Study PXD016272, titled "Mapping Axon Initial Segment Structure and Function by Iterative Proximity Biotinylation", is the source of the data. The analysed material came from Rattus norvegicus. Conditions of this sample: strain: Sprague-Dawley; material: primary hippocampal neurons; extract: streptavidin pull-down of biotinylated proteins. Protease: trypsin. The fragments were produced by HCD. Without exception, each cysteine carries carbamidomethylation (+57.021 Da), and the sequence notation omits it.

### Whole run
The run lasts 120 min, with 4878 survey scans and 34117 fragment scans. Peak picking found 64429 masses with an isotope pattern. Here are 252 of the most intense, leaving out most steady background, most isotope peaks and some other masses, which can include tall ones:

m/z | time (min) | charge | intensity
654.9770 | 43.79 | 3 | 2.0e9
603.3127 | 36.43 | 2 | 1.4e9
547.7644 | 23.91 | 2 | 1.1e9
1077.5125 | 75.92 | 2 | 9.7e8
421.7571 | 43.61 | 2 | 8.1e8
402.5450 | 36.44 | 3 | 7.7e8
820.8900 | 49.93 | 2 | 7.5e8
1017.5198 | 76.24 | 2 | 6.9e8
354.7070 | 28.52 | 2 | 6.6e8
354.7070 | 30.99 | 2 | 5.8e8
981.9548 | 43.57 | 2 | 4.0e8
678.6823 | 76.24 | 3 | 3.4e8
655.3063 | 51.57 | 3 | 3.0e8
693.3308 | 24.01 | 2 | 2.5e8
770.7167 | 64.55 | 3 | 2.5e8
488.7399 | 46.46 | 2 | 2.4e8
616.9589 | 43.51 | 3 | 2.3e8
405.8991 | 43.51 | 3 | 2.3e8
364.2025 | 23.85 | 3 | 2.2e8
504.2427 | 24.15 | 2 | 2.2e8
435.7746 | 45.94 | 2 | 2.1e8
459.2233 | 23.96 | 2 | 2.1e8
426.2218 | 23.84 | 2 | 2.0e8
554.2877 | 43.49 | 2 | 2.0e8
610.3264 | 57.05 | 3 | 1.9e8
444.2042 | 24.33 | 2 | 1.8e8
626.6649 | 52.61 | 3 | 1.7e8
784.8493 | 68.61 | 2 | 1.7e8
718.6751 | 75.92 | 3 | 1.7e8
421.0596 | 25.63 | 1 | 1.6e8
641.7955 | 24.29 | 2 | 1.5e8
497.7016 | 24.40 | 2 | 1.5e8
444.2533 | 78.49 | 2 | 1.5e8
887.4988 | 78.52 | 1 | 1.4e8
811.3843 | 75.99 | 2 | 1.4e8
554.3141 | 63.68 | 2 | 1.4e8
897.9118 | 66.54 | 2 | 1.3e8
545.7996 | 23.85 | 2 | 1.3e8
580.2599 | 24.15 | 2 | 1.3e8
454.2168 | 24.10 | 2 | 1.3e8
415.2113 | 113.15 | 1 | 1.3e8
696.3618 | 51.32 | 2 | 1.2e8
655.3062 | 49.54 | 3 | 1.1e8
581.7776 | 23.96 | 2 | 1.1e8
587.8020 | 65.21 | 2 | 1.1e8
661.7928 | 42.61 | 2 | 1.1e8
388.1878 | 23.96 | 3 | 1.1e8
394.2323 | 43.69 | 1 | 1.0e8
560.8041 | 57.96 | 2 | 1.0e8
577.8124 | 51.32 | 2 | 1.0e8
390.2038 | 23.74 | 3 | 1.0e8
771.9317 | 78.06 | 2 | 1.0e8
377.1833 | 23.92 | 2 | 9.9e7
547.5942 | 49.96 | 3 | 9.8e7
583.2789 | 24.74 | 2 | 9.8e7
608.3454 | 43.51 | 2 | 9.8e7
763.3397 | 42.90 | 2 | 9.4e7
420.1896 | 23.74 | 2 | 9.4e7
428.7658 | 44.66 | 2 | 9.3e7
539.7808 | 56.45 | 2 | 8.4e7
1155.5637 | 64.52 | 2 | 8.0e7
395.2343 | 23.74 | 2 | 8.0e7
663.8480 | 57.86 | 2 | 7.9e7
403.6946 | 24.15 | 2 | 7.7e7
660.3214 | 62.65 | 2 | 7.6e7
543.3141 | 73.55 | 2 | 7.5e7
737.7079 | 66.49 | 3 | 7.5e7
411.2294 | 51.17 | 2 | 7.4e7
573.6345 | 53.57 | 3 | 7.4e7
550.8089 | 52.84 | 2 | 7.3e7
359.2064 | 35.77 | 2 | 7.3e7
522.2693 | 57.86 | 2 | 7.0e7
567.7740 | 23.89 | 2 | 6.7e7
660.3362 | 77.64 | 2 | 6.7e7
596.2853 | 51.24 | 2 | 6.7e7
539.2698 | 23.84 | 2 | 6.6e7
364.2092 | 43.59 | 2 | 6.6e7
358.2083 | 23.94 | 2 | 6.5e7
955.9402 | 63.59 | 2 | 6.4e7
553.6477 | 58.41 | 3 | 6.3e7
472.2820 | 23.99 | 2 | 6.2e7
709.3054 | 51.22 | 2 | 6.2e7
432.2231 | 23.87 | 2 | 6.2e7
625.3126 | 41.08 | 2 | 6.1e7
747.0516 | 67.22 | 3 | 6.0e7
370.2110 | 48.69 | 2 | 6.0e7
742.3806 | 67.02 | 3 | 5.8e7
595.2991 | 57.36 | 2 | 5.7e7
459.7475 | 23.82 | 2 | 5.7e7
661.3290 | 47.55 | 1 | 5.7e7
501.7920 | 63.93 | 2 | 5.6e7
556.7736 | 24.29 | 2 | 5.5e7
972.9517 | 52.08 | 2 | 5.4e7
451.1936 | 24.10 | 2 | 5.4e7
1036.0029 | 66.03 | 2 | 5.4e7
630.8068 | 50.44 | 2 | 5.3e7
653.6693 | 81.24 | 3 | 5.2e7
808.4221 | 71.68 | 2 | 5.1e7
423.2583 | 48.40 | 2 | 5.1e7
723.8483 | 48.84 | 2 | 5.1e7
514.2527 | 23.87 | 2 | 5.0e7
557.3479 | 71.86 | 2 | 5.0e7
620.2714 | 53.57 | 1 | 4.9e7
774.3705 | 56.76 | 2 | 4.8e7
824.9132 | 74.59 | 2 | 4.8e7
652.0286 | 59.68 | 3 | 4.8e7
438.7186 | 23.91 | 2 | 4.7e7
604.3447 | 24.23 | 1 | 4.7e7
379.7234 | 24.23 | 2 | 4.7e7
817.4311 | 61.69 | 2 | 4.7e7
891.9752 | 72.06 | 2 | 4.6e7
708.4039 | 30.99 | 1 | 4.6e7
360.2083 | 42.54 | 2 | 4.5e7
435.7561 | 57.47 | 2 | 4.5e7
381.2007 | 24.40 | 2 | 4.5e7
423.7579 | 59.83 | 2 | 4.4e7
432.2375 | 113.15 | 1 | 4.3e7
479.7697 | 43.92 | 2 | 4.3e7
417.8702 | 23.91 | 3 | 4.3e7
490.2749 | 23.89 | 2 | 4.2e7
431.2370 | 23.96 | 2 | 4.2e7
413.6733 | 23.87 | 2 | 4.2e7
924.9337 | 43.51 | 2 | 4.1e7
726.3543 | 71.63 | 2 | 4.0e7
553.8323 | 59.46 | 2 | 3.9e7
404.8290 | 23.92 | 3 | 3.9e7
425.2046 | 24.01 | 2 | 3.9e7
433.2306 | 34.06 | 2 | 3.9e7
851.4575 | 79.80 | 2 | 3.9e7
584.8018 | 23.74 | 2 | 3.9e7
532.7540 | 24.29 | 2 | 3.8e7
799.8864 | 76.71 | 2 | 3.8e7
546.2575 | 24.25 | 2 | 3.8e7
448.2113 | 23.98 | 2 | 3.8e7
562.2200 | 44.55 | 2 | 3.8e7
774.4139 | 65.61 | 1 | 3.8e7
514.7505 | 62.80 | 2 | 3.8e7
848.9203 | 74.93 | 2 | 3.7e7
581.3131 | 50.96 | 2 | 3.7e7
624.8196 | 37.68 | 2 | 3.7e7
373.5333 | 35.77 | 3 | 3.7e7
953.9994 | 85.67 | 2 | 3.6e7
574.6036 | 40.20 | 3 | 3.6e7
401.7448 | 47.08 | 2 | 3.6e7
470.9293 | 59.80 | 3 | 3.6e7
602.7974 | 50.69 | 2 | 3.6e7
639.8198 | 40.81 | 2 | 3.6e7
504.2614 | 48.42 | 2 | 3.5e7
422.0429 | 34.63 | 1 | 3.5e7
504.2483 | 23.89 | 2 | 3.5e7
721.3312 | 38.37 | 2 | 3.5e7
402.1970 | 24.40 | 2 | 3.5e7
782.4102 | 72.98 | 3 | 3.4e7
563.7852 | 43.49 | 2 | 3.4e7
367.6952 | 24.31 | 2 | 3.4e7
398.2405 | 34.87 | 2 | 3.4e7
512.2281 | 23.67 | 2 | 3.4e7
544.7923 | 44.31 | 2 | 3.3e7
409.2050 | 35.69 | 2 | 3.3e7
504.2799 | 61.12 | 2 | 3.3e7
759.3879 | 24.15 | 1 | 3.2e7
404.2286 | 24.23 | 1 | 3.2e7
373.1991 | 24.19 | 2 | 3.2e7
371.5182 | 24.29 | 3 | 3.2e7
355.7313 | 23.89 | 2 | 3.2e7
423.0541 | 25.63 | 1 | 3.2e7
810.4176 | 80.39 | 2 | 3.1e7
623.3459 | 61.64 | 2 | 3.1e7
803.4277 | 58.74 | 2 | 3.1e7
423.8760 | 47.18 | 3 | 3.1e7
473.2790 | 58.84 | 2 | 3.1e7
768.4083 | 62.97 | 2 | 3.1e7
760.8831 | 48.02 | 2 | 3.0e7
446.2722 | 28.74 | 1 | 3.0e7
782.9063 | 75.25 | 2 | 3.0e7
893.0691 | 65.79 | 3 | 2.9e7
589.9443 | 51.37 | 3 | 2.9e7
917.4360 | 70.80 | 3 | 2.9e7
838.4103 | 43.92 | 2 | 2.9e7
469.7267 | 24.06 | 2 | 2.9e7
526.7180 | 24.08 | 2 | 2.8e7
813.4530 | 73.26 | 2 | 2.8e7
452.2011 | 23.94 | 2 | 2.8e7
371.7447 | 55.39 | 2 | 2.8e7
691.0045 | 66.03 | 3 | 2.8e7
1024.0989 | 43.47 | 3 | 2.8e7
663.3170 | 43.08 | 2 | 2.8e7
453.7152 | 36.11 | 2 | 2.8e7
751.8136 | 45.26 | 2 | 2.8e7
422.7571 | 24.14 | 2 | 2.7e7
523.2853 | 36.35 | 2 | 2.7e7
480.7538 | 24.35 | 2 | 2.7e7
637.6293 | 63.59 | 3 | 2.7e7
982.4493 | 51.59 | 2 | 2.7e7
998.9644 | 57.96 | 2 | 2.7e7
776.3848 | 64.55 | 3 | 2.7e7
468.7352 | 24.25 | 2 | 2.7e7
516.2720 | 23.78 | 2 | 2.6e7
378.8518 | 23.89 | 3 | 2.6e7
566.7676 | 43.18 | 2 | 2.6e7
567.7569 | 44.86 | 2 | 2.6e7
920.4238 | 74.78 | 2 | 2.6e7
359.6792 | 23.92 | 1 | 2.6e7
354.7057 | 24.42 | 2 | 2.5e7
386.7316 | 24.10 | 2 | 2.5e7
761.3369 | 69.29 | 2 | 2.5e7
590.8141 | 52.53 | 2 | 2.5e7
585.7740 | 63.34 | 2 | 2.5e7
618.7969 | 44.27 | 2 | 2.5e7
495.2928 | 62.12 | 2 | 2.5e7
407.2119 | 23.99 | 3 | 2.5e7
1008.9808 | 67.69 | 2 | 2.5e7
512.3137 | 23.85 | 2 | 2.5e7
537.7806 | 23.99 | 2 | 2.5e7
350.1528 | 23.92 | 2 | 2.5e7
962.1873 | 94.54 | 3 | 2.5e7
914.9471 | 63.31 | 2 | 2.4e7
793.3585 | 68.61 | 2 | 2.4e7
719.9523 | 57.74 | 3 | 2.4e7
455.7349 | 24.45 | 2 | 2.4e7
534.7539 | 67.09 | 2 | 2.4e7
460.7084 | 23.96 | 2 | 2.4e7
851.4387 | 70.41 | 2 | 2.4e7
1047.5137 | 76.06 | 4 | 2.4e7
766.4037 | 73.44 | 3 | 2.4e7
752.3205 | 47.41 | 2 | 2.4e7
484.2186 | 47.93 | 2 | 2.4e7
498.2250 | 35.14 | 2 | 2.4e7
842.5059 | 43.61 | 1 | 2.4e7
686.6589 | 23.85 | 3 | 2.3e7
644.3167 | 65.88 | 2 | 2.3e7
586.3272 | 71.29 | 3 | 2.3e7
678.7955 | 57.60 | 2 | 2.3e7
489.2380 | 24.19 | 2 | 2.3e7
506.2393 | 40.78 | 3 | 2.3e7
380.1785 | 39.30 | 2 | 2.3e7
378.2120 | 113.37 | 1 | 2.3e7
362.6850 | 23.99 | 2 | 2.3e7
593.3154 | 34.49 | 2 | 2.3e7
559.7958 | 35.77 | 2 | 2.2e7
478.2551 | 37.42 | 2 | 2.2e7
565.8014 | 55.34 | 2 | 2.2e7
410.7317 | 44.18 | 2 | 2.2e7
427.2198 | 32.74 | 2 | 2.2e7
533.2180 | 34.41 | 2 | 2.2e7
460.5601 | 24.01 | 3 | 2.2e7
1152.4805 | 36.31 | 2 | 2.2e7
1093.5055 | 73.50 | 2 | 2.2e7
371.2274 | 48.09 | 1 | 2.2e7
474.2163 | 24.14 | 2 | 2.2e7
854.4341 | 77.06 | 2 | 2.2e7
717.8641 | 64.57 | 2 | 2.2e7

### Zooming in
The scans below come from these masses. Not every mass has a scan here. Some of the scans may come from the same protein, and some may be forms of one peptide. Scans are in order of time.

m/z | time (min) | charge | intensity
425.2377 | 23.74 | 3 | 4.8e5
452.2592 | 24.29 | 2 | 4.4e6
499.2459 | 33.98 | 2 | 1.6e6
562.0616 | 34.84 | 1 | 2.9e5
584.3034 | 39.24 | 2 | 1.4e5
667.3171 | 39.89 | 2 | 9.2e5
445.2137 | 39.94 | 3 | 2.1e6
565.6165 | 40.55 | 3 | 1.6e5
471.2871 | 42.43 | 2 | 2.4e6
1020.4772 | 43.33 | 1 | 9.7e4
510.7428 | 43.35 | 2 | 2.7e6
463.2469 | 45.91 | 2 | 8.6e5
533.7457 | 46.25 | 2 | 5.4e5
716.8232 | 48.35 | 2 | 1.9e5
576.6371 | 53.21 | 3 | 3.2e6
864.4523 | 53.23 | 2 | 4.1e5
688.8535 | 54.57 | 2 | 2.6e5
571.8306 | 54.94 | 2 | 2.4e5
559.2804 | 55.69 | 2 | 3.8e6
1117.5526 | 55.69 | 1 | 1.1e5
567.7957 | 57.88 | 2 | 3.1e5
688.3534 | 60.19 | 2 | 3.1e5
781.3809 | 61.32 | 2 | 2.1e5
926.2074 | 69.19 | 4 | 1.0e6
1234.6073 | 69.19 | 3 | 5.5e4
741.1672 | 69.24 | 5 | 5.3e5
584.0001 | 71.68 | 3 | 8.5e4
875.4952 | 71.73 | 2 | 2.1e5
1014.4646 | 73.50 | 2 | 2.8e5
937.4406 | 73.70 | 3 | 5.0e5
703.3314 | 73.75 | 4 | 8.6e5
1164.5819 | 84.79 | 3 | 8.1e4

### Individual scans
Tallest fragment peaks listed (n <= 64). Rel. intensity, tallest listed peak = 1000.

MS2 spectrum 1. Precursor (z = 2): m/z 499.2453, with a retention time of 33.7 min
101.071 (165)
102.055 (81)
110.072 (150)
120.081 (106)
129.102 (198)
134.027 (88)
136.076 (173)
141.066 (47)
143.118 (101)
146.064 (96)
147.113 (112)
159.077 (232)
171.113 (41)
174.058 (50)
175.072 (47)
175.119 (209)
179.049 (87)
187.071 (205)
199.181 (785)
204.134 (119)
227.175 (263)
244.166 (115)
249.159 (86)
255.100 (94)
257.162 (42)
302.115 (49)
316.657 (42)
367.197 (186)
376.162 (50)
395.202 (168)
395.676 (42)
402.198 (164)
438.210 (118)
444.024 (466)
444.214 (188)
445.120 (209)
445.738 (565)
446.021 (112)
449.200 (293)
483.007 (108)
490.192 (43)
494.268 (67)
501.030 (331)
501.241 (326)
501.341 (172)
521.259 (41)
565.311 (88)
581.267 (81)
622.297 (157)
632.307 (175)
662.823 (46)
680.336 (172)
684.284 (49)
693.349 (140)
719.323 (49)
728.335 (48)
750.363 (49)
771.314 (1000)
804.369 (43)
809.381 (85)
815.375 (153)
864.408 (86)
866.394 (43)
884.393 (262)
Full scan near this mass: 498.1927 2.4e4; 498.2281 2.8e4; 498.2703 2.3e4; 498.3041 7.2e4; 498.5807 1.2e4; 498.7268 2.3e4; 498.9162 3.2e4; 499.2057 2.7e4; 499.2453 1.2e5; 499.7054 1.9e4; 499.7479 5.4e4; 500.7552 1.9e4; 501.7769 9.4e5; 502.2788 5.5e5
Fragment assignments: 129.102 [y_1-H2O+]; 136.076 [immonium Y]; 147.113 [y_1+]; 199.181 [a_2+]; 204.134 [y_2+]; 227.175 [b_2+]; 367.197 [y_3+]; 684.284 [y_6+]; 771.314 [y_7+]; 866.394 [y_8-H2O+]; 884.393 [y_8+]
Potential peptides:
- ILSSDDYGK | high, 99%
Protein: Spectrin beta chain (Sptbn1, A6JQC5)

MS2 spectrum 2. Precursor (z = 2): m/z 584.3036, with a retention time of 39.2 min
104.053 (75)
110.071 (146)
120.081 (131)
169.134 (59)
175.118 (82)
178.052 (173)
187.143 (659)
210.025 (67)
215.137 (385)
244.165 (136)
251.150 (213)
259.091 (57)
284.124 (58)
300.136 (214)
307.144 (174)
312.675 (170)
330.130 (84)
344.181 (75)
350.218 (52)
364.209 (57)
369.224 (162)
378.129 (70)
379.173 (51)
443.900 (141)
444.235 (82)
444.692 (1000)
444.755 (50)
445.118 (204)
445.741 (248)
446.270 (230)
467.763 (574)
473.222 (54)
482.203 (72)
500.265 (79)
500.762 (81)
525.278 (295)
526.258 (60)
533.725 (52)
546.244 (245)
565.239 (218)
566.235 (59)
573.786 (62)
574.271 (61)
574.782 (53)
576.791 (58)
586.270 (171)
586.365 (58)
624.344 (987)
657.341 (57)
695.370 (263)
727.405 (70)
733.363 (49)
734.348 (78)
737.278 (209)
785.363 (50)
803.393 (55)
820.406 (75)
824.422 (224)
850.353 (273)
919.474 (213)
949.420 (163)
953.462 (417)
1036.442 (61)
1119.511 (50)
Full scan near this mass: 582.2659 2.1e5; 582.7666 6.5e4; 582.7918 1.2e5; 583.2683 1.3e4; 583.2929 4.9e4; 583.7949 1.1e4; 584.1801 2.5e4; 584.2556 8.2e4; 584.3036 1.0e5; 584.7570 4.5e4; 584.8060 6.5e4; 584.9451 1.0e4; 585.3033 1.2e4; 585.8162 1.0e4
Fragment assignments: 175.118 [y_1+]; 187.143 [a_2+]; 215.137 [b_2+]; 312.675 [y_6++]; 330.130 [internal EEA]; 344.181 [b_3+]; 369.224 [y_3+]; 473.222 [b_4+]; 624.344 [y_6+]; 695.370 [y_7+]; 824.422 [y_8+]; 953.462 [y_9+]
Potential peptides:
- TLEEAPSAPPR | high, 99%
Protein: Roundabout guidance receptor 1 (Robo1, A0A0G2JW21)

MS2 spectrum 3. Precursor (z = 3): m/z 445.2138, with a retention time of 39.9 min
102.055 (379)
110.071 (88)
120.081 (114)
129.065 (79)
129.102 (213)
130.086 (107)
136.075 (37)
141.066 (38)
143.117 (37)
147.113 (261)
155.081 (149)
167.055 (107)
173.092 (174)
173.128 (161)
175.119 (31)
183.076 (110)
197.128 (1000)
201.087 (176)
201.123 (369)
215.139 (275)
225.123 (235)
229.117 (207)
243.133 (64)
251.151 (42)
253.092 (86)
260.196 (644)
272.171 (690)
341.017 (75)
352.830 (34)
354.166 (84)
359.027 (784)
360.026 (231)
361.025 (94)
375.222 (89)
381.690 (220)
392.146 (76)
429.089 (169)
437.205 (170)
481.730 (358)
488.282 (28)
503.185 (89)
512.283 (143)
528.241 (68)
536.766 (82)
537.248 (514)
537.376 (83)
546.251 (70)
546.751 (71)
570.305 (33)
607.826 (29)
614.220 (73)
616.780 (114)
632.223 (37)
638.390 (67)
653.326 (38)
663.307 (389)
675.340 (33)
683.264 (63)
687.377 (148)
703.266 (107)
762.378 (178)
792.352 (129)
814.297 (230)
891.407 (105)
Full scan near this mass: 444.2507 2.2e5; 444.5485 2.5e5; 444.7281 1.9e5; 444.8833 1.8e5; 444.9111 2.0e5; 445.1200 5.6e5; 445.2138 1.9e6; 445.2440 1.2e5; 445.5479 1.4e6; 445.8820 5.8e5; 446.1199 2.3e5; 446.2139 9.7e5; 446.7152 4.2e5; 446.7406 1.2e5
Fragment assignments: 102.055 [a_1+]; 110.071 [immonium H]; 129.102 [y_1-H2O+]; 130.086 [y_1-NH3+]; 136.075 [immonium Y]; 147.113 [y_1+]; 215.139 [a_2+]; 225.123 [b_2-H2O+]; 243.133 [b_2+]; 260.196 [y_2+]; 354.166 [b_3-H2O+]; 375.222 [y_3+]; 381.690 [y_6++]; 437.205 [y_7-H2O++]; 481.730 [y_8++]; 503.185 [internal SYHD]; 512.283 [y_4+]; 537.248 [y_9-H2O++]; 546.251 [y_9++]; 546.751 [y_9++ isotope]; 675.340 [y_5+]; 762.378 [y_6+]; 891.407 [y_7+]
Potential peptides:
- ELEAESYHDIK | high, 99%
Protein: Spectrin beta chain (Sptbn1, A6JQC5)

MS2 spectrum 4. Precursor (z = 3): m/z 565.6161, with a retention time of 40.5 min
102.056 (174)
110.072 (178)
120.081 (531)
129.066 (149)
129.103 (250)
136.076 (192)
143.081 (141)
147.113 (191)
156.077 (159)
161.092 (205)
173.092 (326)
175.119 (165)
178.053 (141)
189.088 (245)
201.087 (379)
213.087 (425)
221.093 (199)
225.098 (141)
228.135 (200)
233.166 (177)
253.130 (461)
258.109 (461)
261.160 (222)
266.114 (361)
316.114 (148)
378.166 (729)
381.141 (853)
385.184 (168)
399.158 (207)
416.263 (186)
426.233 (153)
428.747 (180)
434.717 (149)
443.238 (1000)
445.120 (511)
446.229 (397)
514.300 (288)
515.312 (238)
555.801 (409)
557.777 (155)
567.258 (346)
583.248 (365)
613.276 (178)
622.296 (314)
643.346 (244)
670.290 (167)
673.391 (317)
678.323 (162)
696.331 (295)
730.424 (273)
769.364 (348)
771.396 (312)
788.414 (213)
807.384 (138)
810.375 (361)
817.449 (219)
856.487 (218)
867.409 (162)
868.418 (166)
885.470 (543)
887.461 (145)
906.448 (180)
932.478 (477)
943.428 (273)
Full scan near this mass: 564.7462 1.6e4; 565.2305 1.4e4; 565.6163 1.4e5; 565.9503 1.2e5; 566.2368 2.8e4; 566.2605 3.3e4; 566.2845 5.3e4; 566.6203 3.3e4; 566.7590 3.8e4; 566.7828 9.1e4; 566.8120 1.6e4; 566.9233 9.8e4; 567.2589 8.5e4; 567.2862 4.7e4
Fragment assignments: 110.072 [immonium H]; 129.103 [y_1-H2O+]; 147.113 [y_1+]; 225.098 [b_2+]; 399.158 [b_4+]; 443.238 [y_9++]; 583.248 [b_6+]; 673.391 [y_7+]; 678.323 [b_7-H2O+]; 696.331 [b_7+]; 771.396 [y_8-NH3+]; 788.414 [y_8+]; 810.375 [b_8+]; 885.470 [y_9+]
Potential peptides:
- SHSSPSLNPDASPVTAK | high, 99%
Protein: Pleckstrin and Sec7 domain containing 3 (Psd3, A0A8I5Y8H6)

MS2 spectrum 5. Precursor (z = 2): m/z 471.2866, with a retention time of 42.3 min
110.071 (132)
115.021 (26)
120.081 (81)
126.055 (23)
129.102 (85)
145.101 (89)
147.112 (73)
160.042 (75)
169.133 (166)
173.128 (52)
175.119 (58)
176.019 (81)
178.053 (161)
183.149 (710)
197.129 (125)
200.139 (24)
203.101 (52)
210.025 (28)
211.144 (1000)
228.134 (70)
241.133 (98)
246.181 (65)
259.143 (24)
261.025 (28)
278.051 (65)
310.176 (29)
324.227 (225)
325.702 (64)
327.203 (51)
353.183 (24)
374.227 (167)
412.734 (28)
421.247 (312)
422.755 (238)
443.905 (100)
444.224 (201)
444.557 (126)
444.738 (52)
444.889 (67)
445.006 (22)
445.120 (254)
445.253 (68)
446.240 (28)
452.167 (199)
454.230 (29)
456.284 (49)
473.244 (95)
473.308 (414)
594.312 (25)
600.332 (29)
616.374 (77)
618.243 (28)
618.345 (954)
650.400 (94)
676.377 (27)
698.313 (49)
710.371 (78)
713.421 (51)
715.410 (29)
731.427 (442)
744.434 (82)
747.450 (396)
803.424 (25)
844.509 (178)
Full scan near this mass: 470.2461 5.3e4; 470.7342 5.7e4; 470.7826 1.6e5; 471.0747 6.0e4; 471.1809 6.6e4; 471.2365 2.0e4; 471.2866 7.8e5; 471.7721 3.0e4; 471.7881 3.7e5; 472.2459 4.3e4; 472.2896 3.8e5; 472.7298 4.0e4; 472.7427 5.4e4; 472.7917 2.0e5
Fragment assignments: 129.102 [y_1-H2O+]; 147.112 [y_1+]; 183.149 [a_2+]; 203.101 [internal TT]; 211.144 [b_2+]; 324.227 [b_3+]; 422.755 [y_8++]; 600.332 [y_6-H2O+]; 618.345 [y_6+]; 713.421 [y_7-H2O+]; 731.427 [y_7+]; 844.509 [y_8+]
Potential peptides:
- PLLPATTTK | fairly high, 95%
Protein: Pleckstrin and Sec7 domain containing 3 (Psd3, A0A8I5Y8H6)

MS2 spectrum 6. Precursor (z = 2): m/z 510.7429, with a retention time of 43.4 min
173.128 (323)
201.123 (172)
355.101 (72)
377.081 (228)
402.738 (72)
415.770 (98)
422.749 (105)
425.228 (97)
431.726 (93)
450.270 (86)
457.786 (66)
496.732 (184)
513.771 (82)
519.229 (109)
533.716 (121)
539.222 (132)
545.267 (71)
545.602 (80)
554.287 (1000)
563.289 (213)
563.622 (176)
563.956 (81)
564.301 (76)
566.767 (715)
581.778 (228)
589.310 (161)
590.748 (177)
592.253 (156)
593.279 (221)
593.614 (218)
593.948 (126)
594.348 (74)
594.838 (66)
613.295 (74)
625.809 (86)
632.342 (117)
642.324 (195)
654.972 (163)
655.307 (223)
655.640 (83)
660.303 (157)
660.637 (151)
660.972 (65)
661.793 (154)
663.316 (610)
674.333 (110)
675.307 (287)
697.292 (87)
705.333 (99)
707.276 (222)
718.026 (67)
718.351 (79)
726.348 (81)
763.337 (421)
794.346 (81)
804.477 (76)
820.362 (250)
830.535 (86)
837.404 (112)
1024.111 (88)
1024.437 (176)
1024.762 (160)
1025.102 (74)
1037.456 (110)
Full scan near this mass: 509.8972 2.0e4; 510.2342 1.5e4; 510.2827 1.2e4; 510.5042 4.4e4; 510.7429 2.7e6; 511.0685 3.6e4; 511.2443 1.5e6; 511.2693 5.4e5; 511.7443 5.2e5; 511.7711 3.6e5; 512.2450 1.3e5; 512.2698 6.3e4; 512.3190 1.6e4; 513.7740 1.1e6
Fragment assignments: 173.128 [a_2+]; 201.123 [b_2+]; 592.253 [y_5+]; 660.303 [b_6+]; 707.276 [y_6+]; 820.362 [y_7+]
Potential peptides:
- SLLDACEGR | fairly high, 90%
Protein: Spectrin beta chain (Sptbn1, A6JQC5)

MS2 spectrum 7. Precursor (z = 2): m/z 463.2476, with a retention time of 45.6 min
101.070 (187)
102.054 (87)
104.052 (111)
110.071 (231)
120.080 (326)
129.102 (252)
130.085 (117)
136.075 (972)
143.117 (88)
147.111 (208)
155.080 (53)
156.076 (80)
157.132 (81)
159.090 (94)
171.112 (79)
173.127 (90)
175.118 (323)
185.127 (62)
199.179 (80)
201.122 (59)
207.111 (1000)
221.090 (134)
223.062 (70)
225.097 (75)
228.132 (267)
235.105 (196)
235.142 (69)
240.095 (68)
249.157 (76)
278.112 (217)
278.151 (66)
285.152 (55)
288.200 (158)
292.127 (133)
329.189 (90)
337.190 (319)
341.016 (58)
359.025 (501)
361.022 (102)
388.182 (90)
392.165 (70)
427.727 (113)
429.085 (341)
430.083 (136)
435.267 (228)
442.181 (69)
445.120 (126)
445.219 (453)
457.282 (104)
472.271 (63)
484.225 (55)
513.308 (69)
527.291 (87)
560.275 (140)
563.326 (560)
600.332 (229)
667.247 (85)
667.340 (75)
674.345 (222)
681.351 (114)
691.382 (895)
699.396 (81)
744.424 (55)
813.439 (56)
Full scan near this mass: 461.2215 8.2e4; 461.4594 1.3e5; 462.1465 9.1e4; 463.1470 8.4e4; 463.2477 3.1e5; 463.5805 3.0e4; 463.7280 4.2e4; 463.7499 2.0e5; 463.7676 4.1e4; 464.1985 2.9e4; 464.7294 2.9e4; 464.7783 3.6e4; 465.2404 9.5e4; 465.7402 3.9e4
Fragment assignments: 101.070 [immonium Q]; 120.080 [immonium F]; 136.075 [immonium Y]; 175.118 [y_1+]; 207.111 [a_2+]; 235.105 [b_2+]; 288.200 [y_2+]; 292.127 [internal YQ]; 427.727 [y_6++]; 435.267 [y_3+]; 563.326 [y_4+]; 691.382 [y_5+]
Potential peptides:
- AYQQFLR | high, 99%
Protein: Spectrin beta chain (Sptbn1, A6JQC5)

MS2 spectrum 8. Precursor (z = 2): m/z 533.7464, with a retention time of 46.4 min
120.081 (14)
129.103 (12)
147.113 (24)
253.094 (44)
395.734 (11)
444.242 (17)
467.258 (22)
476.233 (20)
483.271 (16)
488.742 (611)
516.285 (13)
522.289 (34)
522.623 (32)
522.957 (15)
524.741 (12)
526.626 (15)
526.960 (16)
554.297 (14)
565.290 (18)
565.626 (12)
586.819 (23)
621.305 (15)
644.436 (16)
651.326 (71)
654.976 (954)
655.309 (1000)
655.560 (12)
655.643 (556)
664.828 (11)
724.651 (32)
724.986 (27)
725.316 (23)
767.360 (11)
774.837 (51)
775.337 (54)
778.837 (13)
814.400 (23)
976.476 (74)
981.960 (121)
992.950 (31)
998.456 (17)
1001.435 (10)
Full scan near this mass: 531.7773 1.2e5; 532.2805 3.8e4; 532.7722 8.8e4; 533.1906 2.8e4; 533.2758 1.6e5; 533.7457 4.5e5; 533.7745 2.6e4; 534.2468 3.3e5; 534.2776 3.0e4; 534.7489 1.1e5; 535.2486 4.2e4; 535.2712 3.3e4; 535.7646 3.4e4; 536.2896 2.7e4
Fragment assignments: 120.081 [immonium F]; 129.103 [y_1-H2O+]; 147.113 [y_1+]; 253.094 [b_2+]; 476.233 [y_7++]; 524.741 [precursor-H2O++]; 814.400 [y_6+]
Potential peptides:
- DHYLDFEK | fairly high, 90%
Protein: Pleckstrin and Sec7 domain containing 3 (Psd3, A0A8I5Y8H6)

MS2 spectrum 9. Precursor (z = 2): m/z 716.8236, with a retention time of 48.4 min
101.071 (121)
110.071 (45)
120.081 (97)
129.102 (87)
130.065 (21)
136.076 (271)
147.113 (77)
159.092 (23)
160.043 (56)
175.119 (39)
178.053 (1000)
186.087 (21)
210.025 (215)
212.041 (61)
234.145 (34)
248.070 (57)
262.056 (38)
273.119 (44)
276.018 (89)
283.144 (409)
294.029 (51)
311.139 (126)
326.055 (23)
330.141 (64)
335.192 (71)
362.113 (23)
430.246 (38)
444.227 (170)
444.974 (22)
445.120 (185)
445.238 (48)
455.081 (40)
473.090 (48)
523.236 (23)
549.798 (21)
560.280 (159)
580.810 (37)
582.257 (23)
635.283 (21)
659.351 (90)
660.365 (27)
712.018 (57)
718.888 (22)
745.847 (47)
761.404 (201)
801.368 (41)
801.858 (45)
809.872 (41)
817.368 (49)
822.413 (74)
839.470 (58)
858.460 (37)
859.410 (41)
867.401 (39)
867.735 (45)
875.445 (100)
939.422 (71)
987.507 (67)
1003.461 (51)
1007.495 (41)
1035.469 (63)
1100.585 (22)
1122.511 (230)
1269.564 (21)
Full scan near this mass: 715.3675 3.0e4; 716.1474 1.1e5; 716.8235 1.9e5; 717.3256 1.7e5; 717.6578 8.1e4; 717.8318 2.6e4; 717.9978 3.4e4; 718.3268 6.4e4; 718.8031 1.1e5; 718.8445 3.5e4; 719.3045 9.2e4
Fragment assignments: 120.081 [immonium F]; 129.102 [y_1-H2O+]; 136.076 [immonium Y]; 147.113 [y_1+]; 234.145 [y_2+]; 283.144 [a_2+]; 311.139 [b_2+]; 335.192 [y_3+]; 362.113 [internal SCN]; 761.404 [y_7+]; 875.445 [y_8+]; 1035.469 [y_9+]; 1122.511 [y_10+]; 1269.564 [y_11+]
Potential peptides:
- YFSCNPDTITSK | high, 99%
Protein: Pleckstrin and Sec7 domain containing 3 (Psd3, A0A8I5Y8H6)

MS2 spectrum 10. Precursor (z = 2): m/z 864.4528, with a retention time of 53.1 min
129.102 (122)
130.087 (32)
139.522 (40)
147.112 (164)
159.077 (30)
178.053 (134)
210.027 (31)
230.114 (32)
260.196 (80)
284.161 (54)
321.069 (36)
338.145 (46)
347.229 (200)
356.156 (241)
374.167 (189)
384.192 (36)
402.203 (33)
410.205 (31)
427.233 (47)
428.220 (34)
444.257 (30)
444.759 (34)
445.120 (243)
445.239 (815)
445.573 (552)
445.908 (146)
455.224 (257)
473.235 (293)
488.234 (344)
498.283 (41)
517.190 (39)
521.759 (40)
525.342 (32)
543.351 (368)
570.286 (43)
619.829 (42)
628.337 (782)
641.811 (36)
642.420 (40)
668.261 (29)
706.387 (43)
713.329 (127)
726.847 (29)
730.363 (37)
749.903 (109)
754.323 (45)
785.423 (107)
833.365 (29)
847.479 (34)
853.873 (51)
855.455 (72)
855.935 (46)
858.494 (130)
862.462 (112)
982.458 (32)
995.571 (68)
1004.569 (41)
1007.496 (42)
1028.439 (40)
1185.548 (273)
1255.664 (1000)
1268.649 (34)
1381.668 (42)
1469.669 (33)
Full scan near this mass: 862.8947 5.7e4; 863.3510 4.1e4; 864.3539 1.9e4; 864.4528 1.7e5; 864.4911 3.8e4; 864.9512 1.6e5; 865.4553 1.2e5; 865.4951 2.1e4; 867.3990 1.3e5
Fragment assignments: 129.102 [y_1-H2O+]; 130.087 [y_1-NH3+]; 147.112 [y_1+]; 159.077 [b_2+]; 230.114 [b_3+]; 260.196 [y_2+]; 284.161 [internal PVS]; 347.229 [y_3+]; 356.156 [b_5-H2O+]; 374.167 [b_5+]; 445.239 [a_6+]; 455.224 [b_6-H2O+]; 473.235 [b_6+]; 498.283 [y_9++]; 525.342 [y_5-H2O+]; 543.351 [y_5+]; 570.286 [b_7+]; 619.829 [y_11-NH3++]; 628.337 [y_11++]; 641.811 [b_13++]; 642.420 [y_6+]; 706.387 [y_13++]; 713.329 [internal PYHSEV]; 749.903 [y_14++]; 785.423 [y_15++]; 855.455 [precursor-H2O++]; 855.935 [precursor-NH3++]; 858.494 [y_8+]; 995.571 [y_9+]; 1185.548 [b_12+]; 1255.664 [y_11+]; 1381.668 [b_14+]
Potential peptides:
- SAASGVPYHSEVPVSLK | high, 99%
Protein: Spectrin beta chain (Sptbn1, A6JQC5)

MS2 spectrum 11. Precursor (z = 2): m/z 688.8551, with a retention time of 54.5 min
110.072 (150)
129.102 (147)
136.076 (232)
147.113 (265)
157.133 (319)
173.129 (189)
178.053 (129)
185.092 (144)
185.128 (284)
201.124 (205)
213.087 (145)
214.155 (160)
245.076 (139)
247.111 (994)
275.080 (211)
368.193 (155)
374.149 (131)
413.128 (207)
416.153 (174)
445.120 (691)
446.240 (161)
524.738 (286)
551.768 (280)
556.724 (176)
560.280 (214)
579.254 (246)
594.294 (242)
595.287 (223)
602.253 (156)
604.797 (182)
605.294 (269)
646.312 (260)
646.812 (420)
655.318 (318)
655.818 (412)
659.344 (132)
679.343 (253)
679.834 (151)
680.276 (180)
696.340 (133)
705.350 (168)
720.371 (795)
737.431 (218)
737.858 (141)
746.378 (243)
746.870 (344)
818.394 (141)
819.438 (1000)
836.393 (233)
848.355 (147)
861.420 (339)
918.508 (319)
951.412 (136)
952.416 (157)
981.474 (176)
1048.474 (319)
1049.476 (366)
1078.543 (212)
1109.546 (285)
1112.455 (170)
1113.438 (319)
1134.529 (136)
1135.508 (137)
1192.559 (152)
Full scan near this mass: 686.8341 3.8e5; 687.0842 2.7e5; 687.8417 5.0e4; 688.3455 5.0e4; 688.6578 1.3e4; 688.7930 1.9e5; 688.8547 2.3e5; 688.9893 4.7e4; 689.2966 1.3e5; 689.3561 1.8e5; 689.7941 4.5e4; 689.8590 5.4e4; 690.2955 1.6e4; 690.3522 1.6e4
Fragment assignments: 129.102 [y_1-H2O+]; 147.113 [y_1+]; 157.133 [a_2+]; 185.128 [b_2+]; 374.149 [internal NCV]; 720.371 [y_7+]; 819.438 [y_8+]; 918.508 [y_9+]; 1078.543 [y_10+]
Potential peptides:
- ALNCVVGSQGMLK | high, 99%
Protein: T-complex protein 1 subunit alpha (Tcp1, P28480)

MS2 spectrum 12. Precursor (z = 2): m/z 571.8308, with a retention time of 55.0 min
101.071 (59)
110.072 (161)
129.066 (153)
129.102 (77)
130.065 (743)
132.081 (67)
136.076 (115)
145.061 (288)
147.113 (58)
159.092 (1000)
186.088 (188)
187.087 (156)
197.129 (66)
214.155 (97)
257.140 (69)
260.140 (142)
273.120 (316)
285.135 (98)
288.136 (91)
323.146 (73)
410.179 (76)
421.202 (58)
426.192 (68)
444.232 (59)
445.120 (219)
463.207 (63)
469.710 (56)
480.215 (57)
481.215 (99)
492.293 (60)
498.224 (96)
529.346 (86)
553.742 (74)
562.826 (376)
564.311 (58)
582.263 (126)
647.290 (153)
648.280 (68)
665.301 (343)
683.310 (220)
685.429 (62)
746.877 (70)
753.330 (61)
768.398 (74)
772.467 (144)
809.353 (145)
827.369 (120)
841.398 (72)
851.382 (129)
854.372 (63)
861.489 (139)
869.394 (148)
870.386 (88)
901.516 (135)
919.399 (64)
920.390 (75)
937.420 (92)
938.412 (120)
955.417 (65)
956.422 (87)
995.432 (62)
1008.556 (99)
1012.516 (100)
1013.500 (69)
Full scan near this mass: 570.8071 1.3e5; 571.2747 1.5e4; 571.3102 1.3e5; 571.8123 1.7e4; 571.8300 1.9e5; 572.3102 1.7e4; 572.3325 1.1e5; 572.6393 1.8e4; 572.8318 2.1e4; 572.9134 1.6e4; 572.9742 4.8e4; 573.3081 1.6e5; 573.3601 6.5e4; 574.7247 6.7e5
Fragment assignments: 101.071 [a_1+]; 214.155 [a_2+]; 498.224 [b_5-NH3+]; 529.346 [y_4+]; 562.826 [precursor-H2O++]; 685.429 [y_6+]; 772.467 [y_7+]; 901.516 [y_8+]
Potential peptides:
- QLESGVLQIR | fairly high, 90%
Protein: Roundabout guidance receptor 1 (Robo1, A0A0G2JW21)

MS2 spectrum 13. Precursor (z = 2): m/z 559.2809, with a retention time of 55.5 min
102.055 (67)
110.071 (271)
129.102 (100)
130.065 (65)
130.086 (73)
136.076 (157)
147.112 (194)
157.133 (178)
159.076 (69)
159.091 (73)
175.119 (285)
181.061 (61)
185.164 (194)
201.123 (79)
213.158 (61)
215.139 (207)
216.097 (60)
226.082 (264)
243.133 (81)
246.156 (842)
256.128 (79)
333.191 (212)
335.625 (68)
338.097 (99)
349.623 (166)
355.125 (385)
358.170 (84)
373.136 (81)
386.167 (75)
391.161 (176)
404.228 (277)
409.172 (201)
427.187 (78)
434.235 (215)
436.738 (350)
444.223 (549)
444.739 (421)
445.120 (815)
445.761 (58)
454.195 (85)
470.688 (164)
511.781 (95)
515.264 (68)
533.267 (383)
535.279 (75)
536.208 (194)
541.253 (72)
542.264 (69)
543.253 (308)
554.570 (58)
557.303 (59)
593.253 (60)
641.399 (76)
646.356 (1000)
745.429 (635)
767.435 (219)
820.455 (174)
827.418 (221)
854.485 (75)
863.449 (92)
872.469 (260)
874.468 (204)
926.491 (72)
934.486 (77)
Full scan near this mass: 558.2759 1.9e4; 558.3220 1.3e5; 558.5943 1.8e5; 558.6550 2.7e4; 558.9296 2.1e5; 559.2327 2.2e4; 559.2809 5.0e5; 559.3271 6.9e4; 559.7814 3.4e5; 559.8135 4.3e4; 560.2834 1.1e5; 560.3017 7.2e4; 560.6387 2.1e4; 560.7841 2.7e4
Fragment assignments: 102.055 [a_1+]; 129.102 [y_1-H2O+]; 130.086 [y_1-NH3+]; 147.112 [y_1+]; 159.091 [immonium W]; 216.097 [a_2+]; 226.082 [b_2-H2O+]; 333.191 [y_2+]; 355.125 [b_3-H2O+]; 373.136 [b_3+]; 404.228 [y_3+]; 454.195 [b_4-H2O+]; 515.264 [y_4-H2O+]; 533.267 [y_4+]; 646.356 [y_5+]; 745.429 [y_6+]; 874.468 [y_7+]
Potential peptides:
- ENEVLEAWK | high, 99%
Protein: Spectrin beta chain (Sptbn1, A6JQC5)

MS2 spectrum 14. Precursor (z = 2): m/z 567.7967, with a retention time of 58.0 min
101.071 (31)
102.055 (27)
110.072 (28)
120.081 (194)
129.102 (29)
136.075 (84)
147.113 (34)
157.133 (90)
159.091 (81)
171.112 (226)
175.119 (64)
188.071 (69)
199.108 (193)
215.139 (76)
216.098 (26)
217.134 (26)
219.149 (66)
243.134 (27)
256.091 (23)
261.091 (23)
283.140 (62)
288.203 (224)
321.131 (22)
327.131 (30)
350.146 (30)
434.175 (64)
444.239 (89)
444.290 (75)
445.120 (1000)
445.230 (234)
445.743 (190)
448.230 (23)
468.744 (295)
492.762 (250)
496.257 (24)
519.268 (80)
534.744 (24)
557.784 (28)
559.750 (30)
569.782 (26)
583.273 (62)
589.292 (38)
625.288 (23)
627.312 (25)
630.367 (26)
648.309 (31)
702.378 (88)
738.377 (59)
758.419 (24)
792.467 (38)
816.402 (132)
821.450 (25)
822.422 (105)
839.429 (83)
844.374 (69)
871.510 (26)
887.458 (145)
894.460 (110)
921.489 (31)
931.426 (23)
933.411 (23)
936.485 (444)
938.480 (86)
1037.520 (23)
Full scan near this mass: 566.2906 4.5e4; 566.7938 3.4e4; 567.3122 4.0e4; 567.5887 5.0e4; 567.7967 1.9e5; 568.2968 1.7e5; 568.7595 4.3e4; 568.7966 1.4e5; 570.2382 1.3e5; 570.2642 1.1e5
Fragment assignments: 102.055 [immonium E]; 129.102 [y_1-H2O+]; 136.075 [immonium Y]; 147.113 [y_1+]; 159.091 [immonium W]; 171.112 [a_2+]; 199.108 [b_2+]; 468.744 [y_7++]; 496.257 [y_3+]; 519.268 [y_8++]; 625.288 [y_4+]; 627.312 [internal PTIEW]; 738.377 [y_5+]; 839.429 [y_6+]; 936.485 [y_7+]; 1037.520 [y_8+]
Potential peptides:
- PTPTIEWYK | high, 99%
Protein: Roundabout guidance receptor 1 (Robo1, A0A0G2JW21)

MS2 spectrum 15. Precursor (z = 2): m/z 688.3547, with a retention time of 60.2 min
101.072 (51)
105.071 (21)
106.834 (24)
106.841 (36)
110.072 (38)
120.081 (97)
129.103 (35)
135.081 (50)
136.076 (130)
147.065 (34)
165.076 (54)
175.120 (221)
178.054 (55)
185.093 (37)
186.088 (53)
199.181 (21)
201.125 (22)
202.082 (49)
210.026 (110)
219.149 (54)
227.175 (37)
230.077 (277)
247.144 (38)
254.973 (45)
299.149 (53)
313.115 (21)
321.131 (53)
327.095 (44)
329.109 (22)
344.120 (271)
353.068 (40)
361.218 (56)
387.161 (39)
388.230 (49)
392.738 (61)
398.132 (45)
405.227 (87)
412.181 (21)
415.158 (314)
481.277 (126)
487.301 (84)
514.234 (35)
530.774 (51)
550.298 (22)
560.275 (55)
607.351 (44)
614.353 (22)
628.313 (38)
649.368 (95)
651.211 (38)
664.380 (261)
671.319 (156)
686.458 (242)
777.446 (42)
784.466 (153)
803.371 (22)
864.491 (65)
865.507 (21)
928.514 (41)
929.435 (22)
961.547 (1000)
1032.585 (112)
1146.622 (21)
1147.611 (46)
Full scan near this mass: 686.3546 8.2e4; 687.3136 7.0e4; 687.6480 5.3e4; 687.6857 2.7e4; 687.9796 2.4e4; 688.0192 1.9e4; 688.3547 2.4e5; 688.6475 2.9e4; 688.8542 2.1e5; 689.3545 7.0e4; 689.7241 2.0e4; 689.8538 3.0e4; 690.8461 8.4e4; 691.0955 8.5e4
Fragment assignments: 120.081 [immonium F]; 175.120 [y_1+]; 185.093 [internal PS]; 186.088 [internal NA]; 201.125 [internal SI]; 202.082 [a_2+]; 219.149 [internal FV-CO]; 230.077 [b_2+]; 247.144 [internal FV]; 327.095 [b_3-NH3+]; 344.120 [b_3+]; 361.218 [y_3+]; 387.161 [a_4+]; 398.132 [b_4-NH3+]; 415.158 [b_4+]; 481.277 [y_9++]; 607.351 [y_5+]; 664.380 [y_6+]; 864.491 [y_8+]; 961.547 [y_9+]; 1032.585 [y_10+]; 1146.622 [y_11+]
Potential peptides:
- NDNAPSIGFVSVR | high, 99%
Protein: Protocadherin 17 (Predicted) (Pcdh17, A6HU20)

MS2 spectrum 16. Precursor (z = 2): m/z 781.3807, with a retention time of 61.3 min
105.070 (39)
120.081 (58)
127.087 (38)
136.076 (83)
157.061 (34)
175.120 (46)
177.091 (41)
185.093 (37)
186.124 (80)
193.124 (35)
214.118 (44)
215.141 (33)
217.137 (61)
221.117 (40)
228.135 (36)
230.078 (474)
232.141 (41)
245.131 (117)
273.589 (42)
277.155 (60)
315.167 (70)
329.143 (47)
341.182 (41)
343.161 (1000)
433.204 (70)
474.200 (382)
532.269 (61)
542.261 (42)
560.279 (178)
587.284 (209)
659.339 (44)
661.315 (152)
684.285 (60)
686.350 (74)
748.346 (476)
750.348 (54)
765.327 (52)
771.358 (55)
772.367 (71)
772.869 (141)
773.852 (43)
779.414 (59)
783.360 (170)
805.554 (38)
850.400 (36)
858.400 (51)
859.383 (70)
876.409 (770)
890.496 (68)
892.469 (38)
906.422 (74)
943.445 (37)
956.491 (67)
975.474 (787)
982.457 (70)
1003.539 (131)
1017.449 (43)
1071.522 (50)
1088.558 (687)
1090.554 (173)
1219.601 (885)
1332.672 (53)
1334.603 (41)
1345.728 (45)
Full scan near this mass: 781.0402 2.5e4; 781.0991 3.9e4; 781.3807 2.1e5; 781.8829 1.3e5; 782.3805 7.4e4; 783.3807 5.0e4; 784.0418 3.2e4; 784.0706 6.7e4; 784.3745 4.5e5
Fragment assignments: 175.120 [y_1+]; 217.137 [internal IM-CO]; 228.135 [internal VQ]; 230.078 [b_2+]; 245.131 [internal IM]; 315.167 [a_3+]; 343.161 [b_3+]; 433.204 [y_3+]; 474.200 [b_4+]; 532.269 [y_4+]; 587.284 [b_5+]; 661.315 [y_5+]; 686.350 [b_6+]; 748.346 [y_6+]; 772.367 [precursor-H2O++]; 772.869 [precursor-NH3++]; 858.400 [y_7-H2O+]; 859.383 [y_7-NH3+]; 876.409 [y_7+]; 975.474 [y_8+]; 1071.522 [y_9-NH3+]; 1088.558 [y_9+]; 1219.601 [y_10+]; 1332.672 [y_11+]
Potential peptides:
- NDIMLVQSEVEER | high, 99%
Protein: Protocadherin 17 (Predicted) (Pcdh17, A6HU20)

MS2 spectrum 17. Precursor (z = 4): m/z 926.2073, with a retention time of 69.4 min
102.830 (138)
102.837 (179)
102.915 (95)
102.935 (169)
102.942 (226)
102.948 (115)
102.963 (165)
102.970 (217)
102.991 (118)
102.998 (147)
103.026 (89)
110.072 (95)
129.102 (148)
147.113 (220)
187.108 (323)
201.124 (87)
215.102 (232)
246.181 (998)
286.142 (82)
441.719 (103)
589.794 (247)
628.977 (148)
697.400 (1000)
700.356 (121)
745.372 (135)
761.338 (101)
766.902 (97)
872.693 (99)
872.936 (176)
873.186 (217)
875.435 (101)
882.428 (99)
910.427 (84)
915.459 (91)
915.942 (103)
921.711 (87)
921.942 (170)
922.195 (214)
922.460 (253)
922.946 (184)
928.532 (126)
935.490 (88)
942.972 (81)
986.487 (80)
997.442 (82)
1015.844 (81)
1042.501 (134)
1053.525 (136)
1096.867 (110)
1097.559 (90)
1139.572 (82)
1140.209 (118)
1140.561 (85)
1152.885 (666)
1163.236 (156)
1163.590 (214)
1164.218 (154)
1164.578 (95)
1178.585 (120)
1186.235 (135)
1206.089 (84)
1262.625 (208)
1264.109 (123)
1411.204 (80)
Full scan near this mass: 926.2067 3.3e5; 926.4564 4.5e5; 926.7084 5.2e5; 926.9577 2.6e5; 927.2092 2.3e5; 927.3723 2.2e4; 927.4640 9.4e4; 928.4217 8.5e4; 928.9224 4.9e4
Fragment assignments: 110.072 [immonium H]; 129.102 [y_1-H2O+]; 147.113 [y_1+]; 187.108 [a_2+]; 201.124 [internal IS]; 215.102 [b_2+]; 246.181 [y_2+]; 286.142 [b_3+]; 441.719 [y_8++]; 589.794 [y_11++]; 628.977 [y_18+++]; 700.356 [y_20+++]; 745.372 [y_7+]; 882.428 [y_8+]; 921.711 [precursor-H2O++++]; 921.942 [precursor-NH3++++]; 922.195 [precursor-NH3++++ isotope]; 942.972 [y_18++]; 986.487 [b_27+++]; 1015.844 [y_28+++]; 1042.501 [b_18++]; 1053.525 [y_29+++]; 1139.572 [y_31+++]; 1152.885 [b_32+++]; 1163.236 [y_32+++]; 1178.585 [y_11+]; 1206.089 [b_22++]; 1262.625 [b_23++]
Potential peptides:
- DVAEEISNYRPTIDTLHEQAGALPQAHAESPDVK | fairly high, 90%
Protein: Spectrin beta chain (Sptbn1, A6JQC5)

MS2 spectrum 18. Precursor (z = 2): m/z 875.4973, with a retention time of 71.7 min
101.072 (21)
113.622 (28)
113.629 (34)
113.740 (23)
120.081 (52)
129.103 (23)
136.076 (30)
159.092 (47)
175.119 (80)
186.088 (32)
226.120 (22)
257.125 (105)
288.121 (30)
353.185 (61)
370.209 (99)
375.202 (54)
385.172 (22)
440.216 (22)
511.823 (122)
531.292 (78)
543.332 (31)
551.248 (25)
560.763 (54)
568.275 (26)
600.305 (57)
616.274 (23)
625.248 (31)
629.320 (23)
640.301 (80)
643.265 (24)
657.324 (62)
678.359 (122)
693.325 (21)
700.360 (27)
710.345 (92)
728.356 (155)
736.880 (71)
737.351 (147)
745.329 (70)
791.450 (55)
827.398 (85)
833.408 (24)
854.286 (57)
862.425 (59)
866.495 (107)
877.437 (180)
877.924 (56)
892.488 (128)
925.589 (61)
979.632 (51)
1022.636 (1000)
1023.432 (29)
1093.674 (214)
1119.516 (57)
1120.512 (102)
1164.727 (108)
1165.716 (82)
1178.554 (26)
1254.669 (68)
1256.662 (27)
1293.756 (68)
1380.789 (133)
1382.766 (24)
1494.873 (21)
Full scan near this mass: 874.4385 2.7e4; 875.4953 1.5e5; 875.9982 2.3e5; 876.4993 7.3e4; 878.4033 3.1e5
Fragment assignments: 101.072 [a_1+]; 175.119 [y_1+]; 186.088 [b_2+]; 257.125 [b_3+]; 288.121 [internal SEA]; 353.185 [b_4-NH3+]; 370.209 [b_4+]; 440.216 [b_5-NH3+]; 511.823 [y_10++]; 568.275 [b_6-H2O+]; 640.301 [b_7-NH3+]; 657.324 [b_7+]; 700.360 [a_8+]; 710.345 [b_8-H2O+]; 728.356 [b_8+]; 866.495 [precursor-H2O++]; 925.589 [y_9+]; 1022.636 [y_10+]; 1093.674 [y_11+]; 1293.756 [y_13+]; 1380.789 [y_14+]
Potential peptides:
- QGALSEAAPPGTVIALVR | high, 99%
Protein: Protocadherin 17 (Predicted) (Pcdh17, A6HU20)

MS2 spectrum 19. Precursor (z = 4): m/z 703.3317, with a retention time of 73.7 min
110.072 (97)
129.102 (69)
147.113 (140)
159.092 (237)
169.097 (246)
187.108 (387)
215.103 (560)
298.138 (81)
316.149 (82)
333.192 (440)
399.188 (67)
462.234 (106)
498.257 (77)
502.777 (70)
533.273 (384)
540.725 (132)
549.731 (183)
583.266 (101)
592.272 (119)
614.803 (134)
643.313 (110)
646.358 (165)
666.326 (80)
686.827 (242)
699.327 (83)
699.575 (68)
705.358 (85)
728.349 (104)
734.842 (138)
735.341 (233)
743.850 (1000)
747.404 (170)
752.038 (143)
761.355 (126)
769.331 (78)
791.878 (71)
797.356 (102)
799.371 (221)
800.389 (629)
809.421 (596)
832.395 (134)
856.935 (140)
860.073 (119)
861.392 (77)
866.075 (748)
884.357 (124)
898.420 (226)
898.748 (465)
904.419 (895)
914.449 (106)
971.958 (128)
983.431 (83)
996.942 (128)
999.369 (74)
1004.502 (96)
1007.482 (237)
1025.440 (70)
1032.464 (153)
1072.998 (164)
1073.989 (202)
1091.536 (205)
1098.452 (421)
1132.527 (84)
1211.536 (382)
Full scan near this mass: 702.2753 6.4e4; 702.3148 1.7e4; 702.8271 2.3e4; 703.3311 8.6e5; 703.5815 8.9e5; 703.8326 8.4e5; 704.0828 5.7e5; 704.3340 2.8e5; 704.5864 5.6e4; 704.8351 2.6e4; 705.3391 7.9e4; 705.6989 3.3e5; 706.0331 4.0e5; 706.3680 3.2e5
Fragment assignments: 110.072 [immonium H]; 129.102 [y_1-H2O+]; 147.113 [y_1+]; 159.092 [immonium W]; 187.108 [a_2+]; 215.103 [b_2+]; 298.138 [b_3-H2O+]; 316.149 [b_3+]; 333.192 [y_2+]; 399.188 [b_7++]; 462.234 [y_3+]; 533.273 [y_4+]; 540.725 [b_10-H2O++]; 549.731 [b_10++]; 614.803 [y_11++]; 643.313 [y_12++]; 646.358 [y_5+]; 666.326 [b_6+]; 686.827 [y_13++]; 734.842 [y_14-H2O++]; 735.341 [y_14-NH3++]; 743.850 [y_14++]; 747.404 [y_6+]; 761.355 [y_21+++]; 797.356 [b_7+]; 799.371 [y_22+++]; 800.389 [y_15++]; 832.395 [y_23+++]; 856.935 [y_16++]; 866.075 [y_24+++]; 904.419 [y_25+++]; 914.449 [y_17++]; 971.958 [y_18++]; 983.431 [b_9+]; 996.942 [b_19++]; 1004.502 [y_9+]; 1007.482 [y_19++]; 1032.464 [b_20++]; 1072.998 [y_20++]; 1073.989 [b_21-H2O++]; 1091.536 [y_10+]; 1098.452 [b_10+]; 1132.527 [y_21-H2O++]; 1211.536 [b_11+]
Potential peptides:
- VDTVNHMADDLINSGHSDAATIAEWK | high, 99%
Protein: Spectrin beta chain (Sptbn1, A6JQC5)

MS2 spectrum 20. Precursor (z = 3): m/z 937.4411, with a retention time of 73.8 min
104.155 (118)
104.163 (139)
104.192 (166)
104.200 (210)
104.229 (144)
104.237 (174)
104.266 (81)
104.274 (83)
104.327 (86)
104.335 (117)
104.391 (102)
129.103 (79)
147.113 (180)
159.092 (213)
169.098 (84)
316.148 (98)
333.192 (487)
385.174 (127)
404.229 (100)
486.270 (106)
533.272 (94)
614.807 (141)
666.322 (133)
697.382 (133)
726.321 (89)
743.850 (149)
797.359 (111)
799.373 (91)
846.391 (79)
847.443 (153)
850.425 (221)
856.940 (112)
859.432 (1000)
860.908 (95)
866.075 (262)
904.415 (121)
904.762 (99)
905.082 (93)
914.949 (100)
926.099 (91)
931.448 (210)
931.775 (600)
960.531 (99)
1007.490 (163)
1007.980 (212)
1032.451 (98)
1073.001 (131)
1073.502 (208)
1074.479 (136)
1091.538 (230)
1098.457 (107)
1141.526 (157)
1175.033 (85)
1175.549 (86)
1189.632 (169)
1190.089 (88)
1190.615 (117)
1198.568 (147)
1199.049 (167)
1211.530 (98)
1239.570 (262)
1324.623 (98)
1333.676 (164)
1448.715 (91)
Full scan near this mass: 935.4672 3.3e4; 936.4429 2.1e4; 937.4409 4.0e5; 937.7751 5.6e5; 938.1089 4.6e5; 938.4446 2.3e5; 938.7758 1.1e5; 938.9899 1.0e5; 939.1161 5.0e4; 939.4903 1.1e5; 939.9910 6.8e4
The same neutral mass as scan 19, at another charge and at about the same time. Recurring here: that scan's y_10+, y_11++, y_14++, y_16++, y_19++, y_20++, y_24+++ and y_25+++.
Fragment assignments: 129.103 [y_1-H2O+]; 147.113 [y_1+]; 159.092 [immonium W]; 316.148 [b_3+]; 333.192 [y_2+]; 533.272 [y_4+]; 614.807 [y_11++]; 666.322 [b_6+]; 743.850 [y_14++]; 797.359 [b_7+]; 856.940 [y_16++]; 866.075 [y_24+++]; 904.415 [y_25+++]; 931.448 [precursor-H2O+++]; 931.775 [precursor-NH3+++]; 1007.490 [y_19++]; 1032.451 [b_20++]; 1073.001 [y_20++]; 1073.502 [y_20++ isotope]; 1074.479 [b_21-NH3++]; 1091.538 [y_10+]; 1098.457 [b_10+]; 1141.526 [y_21++]; 1175.033 [b_23++]; 1198.568 [y_22++]; 1211.530 [b_11+]; 1239.570 [b_24++]; 1324.623 [b_12+]
Potential peptides:
- VDTVNHMADDLINSGHSDAATIAEWK | high, 99%
Protein: Spectrin beta chain (Sptbn1, A6JQC5)

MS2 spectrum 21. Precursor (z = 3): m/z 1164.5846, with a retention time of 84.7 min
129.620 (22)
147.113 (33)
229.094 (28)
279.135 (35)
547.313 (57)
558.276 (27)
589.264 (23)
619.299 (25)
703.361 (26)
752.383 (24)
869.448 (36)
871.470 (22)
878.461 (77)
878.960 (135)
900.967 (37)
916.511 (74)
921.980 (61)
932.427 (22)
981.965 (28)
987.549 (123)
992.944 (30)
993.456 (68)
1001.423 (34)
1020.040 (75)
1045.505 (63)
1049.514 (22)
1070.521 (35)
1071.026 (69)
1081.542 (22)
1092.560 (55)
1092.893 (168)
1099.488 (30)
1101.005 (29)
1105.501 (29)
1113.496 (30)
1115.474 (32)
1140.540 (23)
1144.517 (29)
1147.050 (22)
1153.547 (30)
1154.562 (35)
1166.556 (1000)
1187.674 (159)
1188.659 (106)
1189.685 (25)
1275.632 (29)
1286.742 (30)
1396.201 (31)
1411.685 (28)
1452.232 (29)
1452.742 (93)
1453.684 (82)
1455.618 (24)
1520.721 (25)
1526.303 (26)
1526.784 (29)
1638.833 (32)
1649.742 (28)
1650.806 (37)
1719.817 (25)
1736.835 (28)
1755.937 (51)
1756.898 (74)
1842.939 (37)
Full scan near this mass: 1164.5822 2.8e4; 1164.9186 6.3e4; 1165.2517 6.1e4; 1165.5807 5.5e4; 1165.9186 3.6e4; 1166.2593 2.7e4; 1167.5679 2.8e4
Fragment assignments: 147.113 [y_1+]; 547.313 [y_5+]; 589.264 [b_5+]; 869.448 [y_16-H2O++]; 878.461 [y_16++]; 878.960 [y_16++ isotope]; 916.511 [y_8+]; 921.980 [y_17++]; 981.965 [b_18++]; 987.549 [y_9+]; 1020.040 [y_19++]; 1092.560 [y_30+++]; 1092.893 [y_30+++ isotope]; 1144.517 [b_21-NH3++]; 1187.674 [y_11+]; 1286.742 [y_12+]; 1452.232 [y_27++]; 1452.742 [y_27++ isotope]; 1453.684 [b_13+]; 1719.817 [b_16-NH3+]; 1736.835 [b_16+]; 1755.937 [y_16+]; 1842.939 [y_17+]
Potential peptides:
- SEPQFIQLDSHGNPVSPEDQVSLAQQISDVVK | fairly high, 90%
Protein: Roundabout guidance receptor 1 (Robo1, A0A0G2JW21)

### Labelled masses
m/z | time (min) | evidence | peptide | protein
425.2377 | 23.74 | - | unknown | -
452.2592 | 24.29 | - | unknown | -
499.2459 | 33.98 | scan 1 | ILSSDDYGK | Sptbn1
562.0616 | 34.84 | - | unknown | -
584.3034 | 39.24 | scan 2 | TLEEAPSAPPR | Robo1
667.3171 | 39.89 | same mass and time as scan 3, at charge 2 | ELEAESYHDIK | Sptbn1
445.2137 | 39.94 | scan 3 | ELEAESYHDIK | Sptbn1
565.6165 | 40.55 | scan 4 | SHSSPSLNPDASPVTAK | Psd3
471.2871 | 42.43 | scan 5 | PLLPATTTK | Psd3
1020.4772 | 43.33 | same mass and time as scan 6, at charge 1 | SLLDACEGR | Sptbn1
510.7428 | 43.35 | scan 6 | SLLDACEGR | Sptbn1
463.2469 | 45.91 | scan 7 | AYQQFLR | Sptbn1
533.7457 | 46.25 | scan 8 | DHYLDFEK | Psd3
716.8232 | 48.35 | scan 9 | YFSCNPDTITSK | Psd3
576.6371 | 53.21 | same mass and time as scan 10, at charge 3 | SAASGVPYHSEVPVSLK | Sptbn1
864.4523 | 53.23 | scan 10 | SAASGVPYHSEVPVSLK | Sptbn1
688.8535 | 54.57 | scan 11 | ALNCVVGSQGMLK | Tcp1
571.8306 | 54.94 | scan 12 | QLESGVLQIR | Robo1
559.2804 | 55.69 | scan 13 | ENEVLEAWK | Sptbn1
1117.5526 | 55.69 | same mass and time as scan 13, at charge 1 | ENEVLEAWK | Sptbn1
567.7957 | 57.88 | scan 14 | PTPTIEWYK | Robo1
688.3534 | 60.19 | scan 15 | NDNAPSIGFVSVR | Pcdh17
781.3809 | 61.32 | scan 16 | NDIMLVQSEVEER | Pcdh17
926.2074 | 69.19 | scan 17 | DVAEEISNYRPTIDTLHEQAGALPQAHAESPDVK | Sptbn1
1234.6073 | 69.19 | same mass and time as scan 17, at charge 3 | DVAEEISNYRPTIDTLHEQAGALPQAHAESPDVK | Sptbn1
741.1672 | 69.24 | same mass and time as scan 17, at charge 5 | DVAEEISNYRPTIDTLHEQAGALPQAHAESPDVK | Sptbn1
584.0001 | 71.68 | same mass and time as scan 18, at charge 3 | QGALSEAAPPGTVIALVR | Pcdh17
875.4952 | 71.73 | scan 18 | QGALSEAAPPGTVIALVR | Pcdh17
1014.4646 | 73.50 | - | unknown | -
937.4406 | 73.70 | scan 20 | VDTVNHMADDLINSGHSDAATIAEWK | Sptbn1
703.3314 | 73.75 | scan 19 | VDTVNHMADDLINSGHSDAATIAEWK | Sptbn1
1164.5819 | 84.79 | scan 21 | SEPQFIQLDSHGNPVSPEDQVSLAQQISDVVK | Robo1

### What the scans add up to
- Scans 1, 3, 6, 7, 10, 13, 17, 19 and 20: 8 peptides of Spectrin beta chain (Sptbn1, A6JQC5). These scans cover residues 487-497, 660-668, 788-821, 1170-1176, 1755-1780, 1886-1903 and 2241-2257 of its 2363 residues.
- Scans 2, 12, 14 and 21: 4 peptides of Roundabout guidance receptor 1 (Robo1, A0A0G2JW21). These scans cover residues 128-136, 519-528, 785-795 and 879-910 of its 1661 residues.
- Scans 4, 5, 8 and 9: 4 peptides of Pleckstrin and Sec7 domain containing 3 (Psd3, A0A8I5Y8H6). These scans cover residues 912-923, 1166-1174, 1219-1226 and 1257-1273 of its 1296 residues.
- Scans 15, 16 and 18: 3 peptides of Protocadherin 17 (Predicted) (Pcdh17, A6HU20). These scans cover residues 346-376 and 765-777 of its 1208 residues.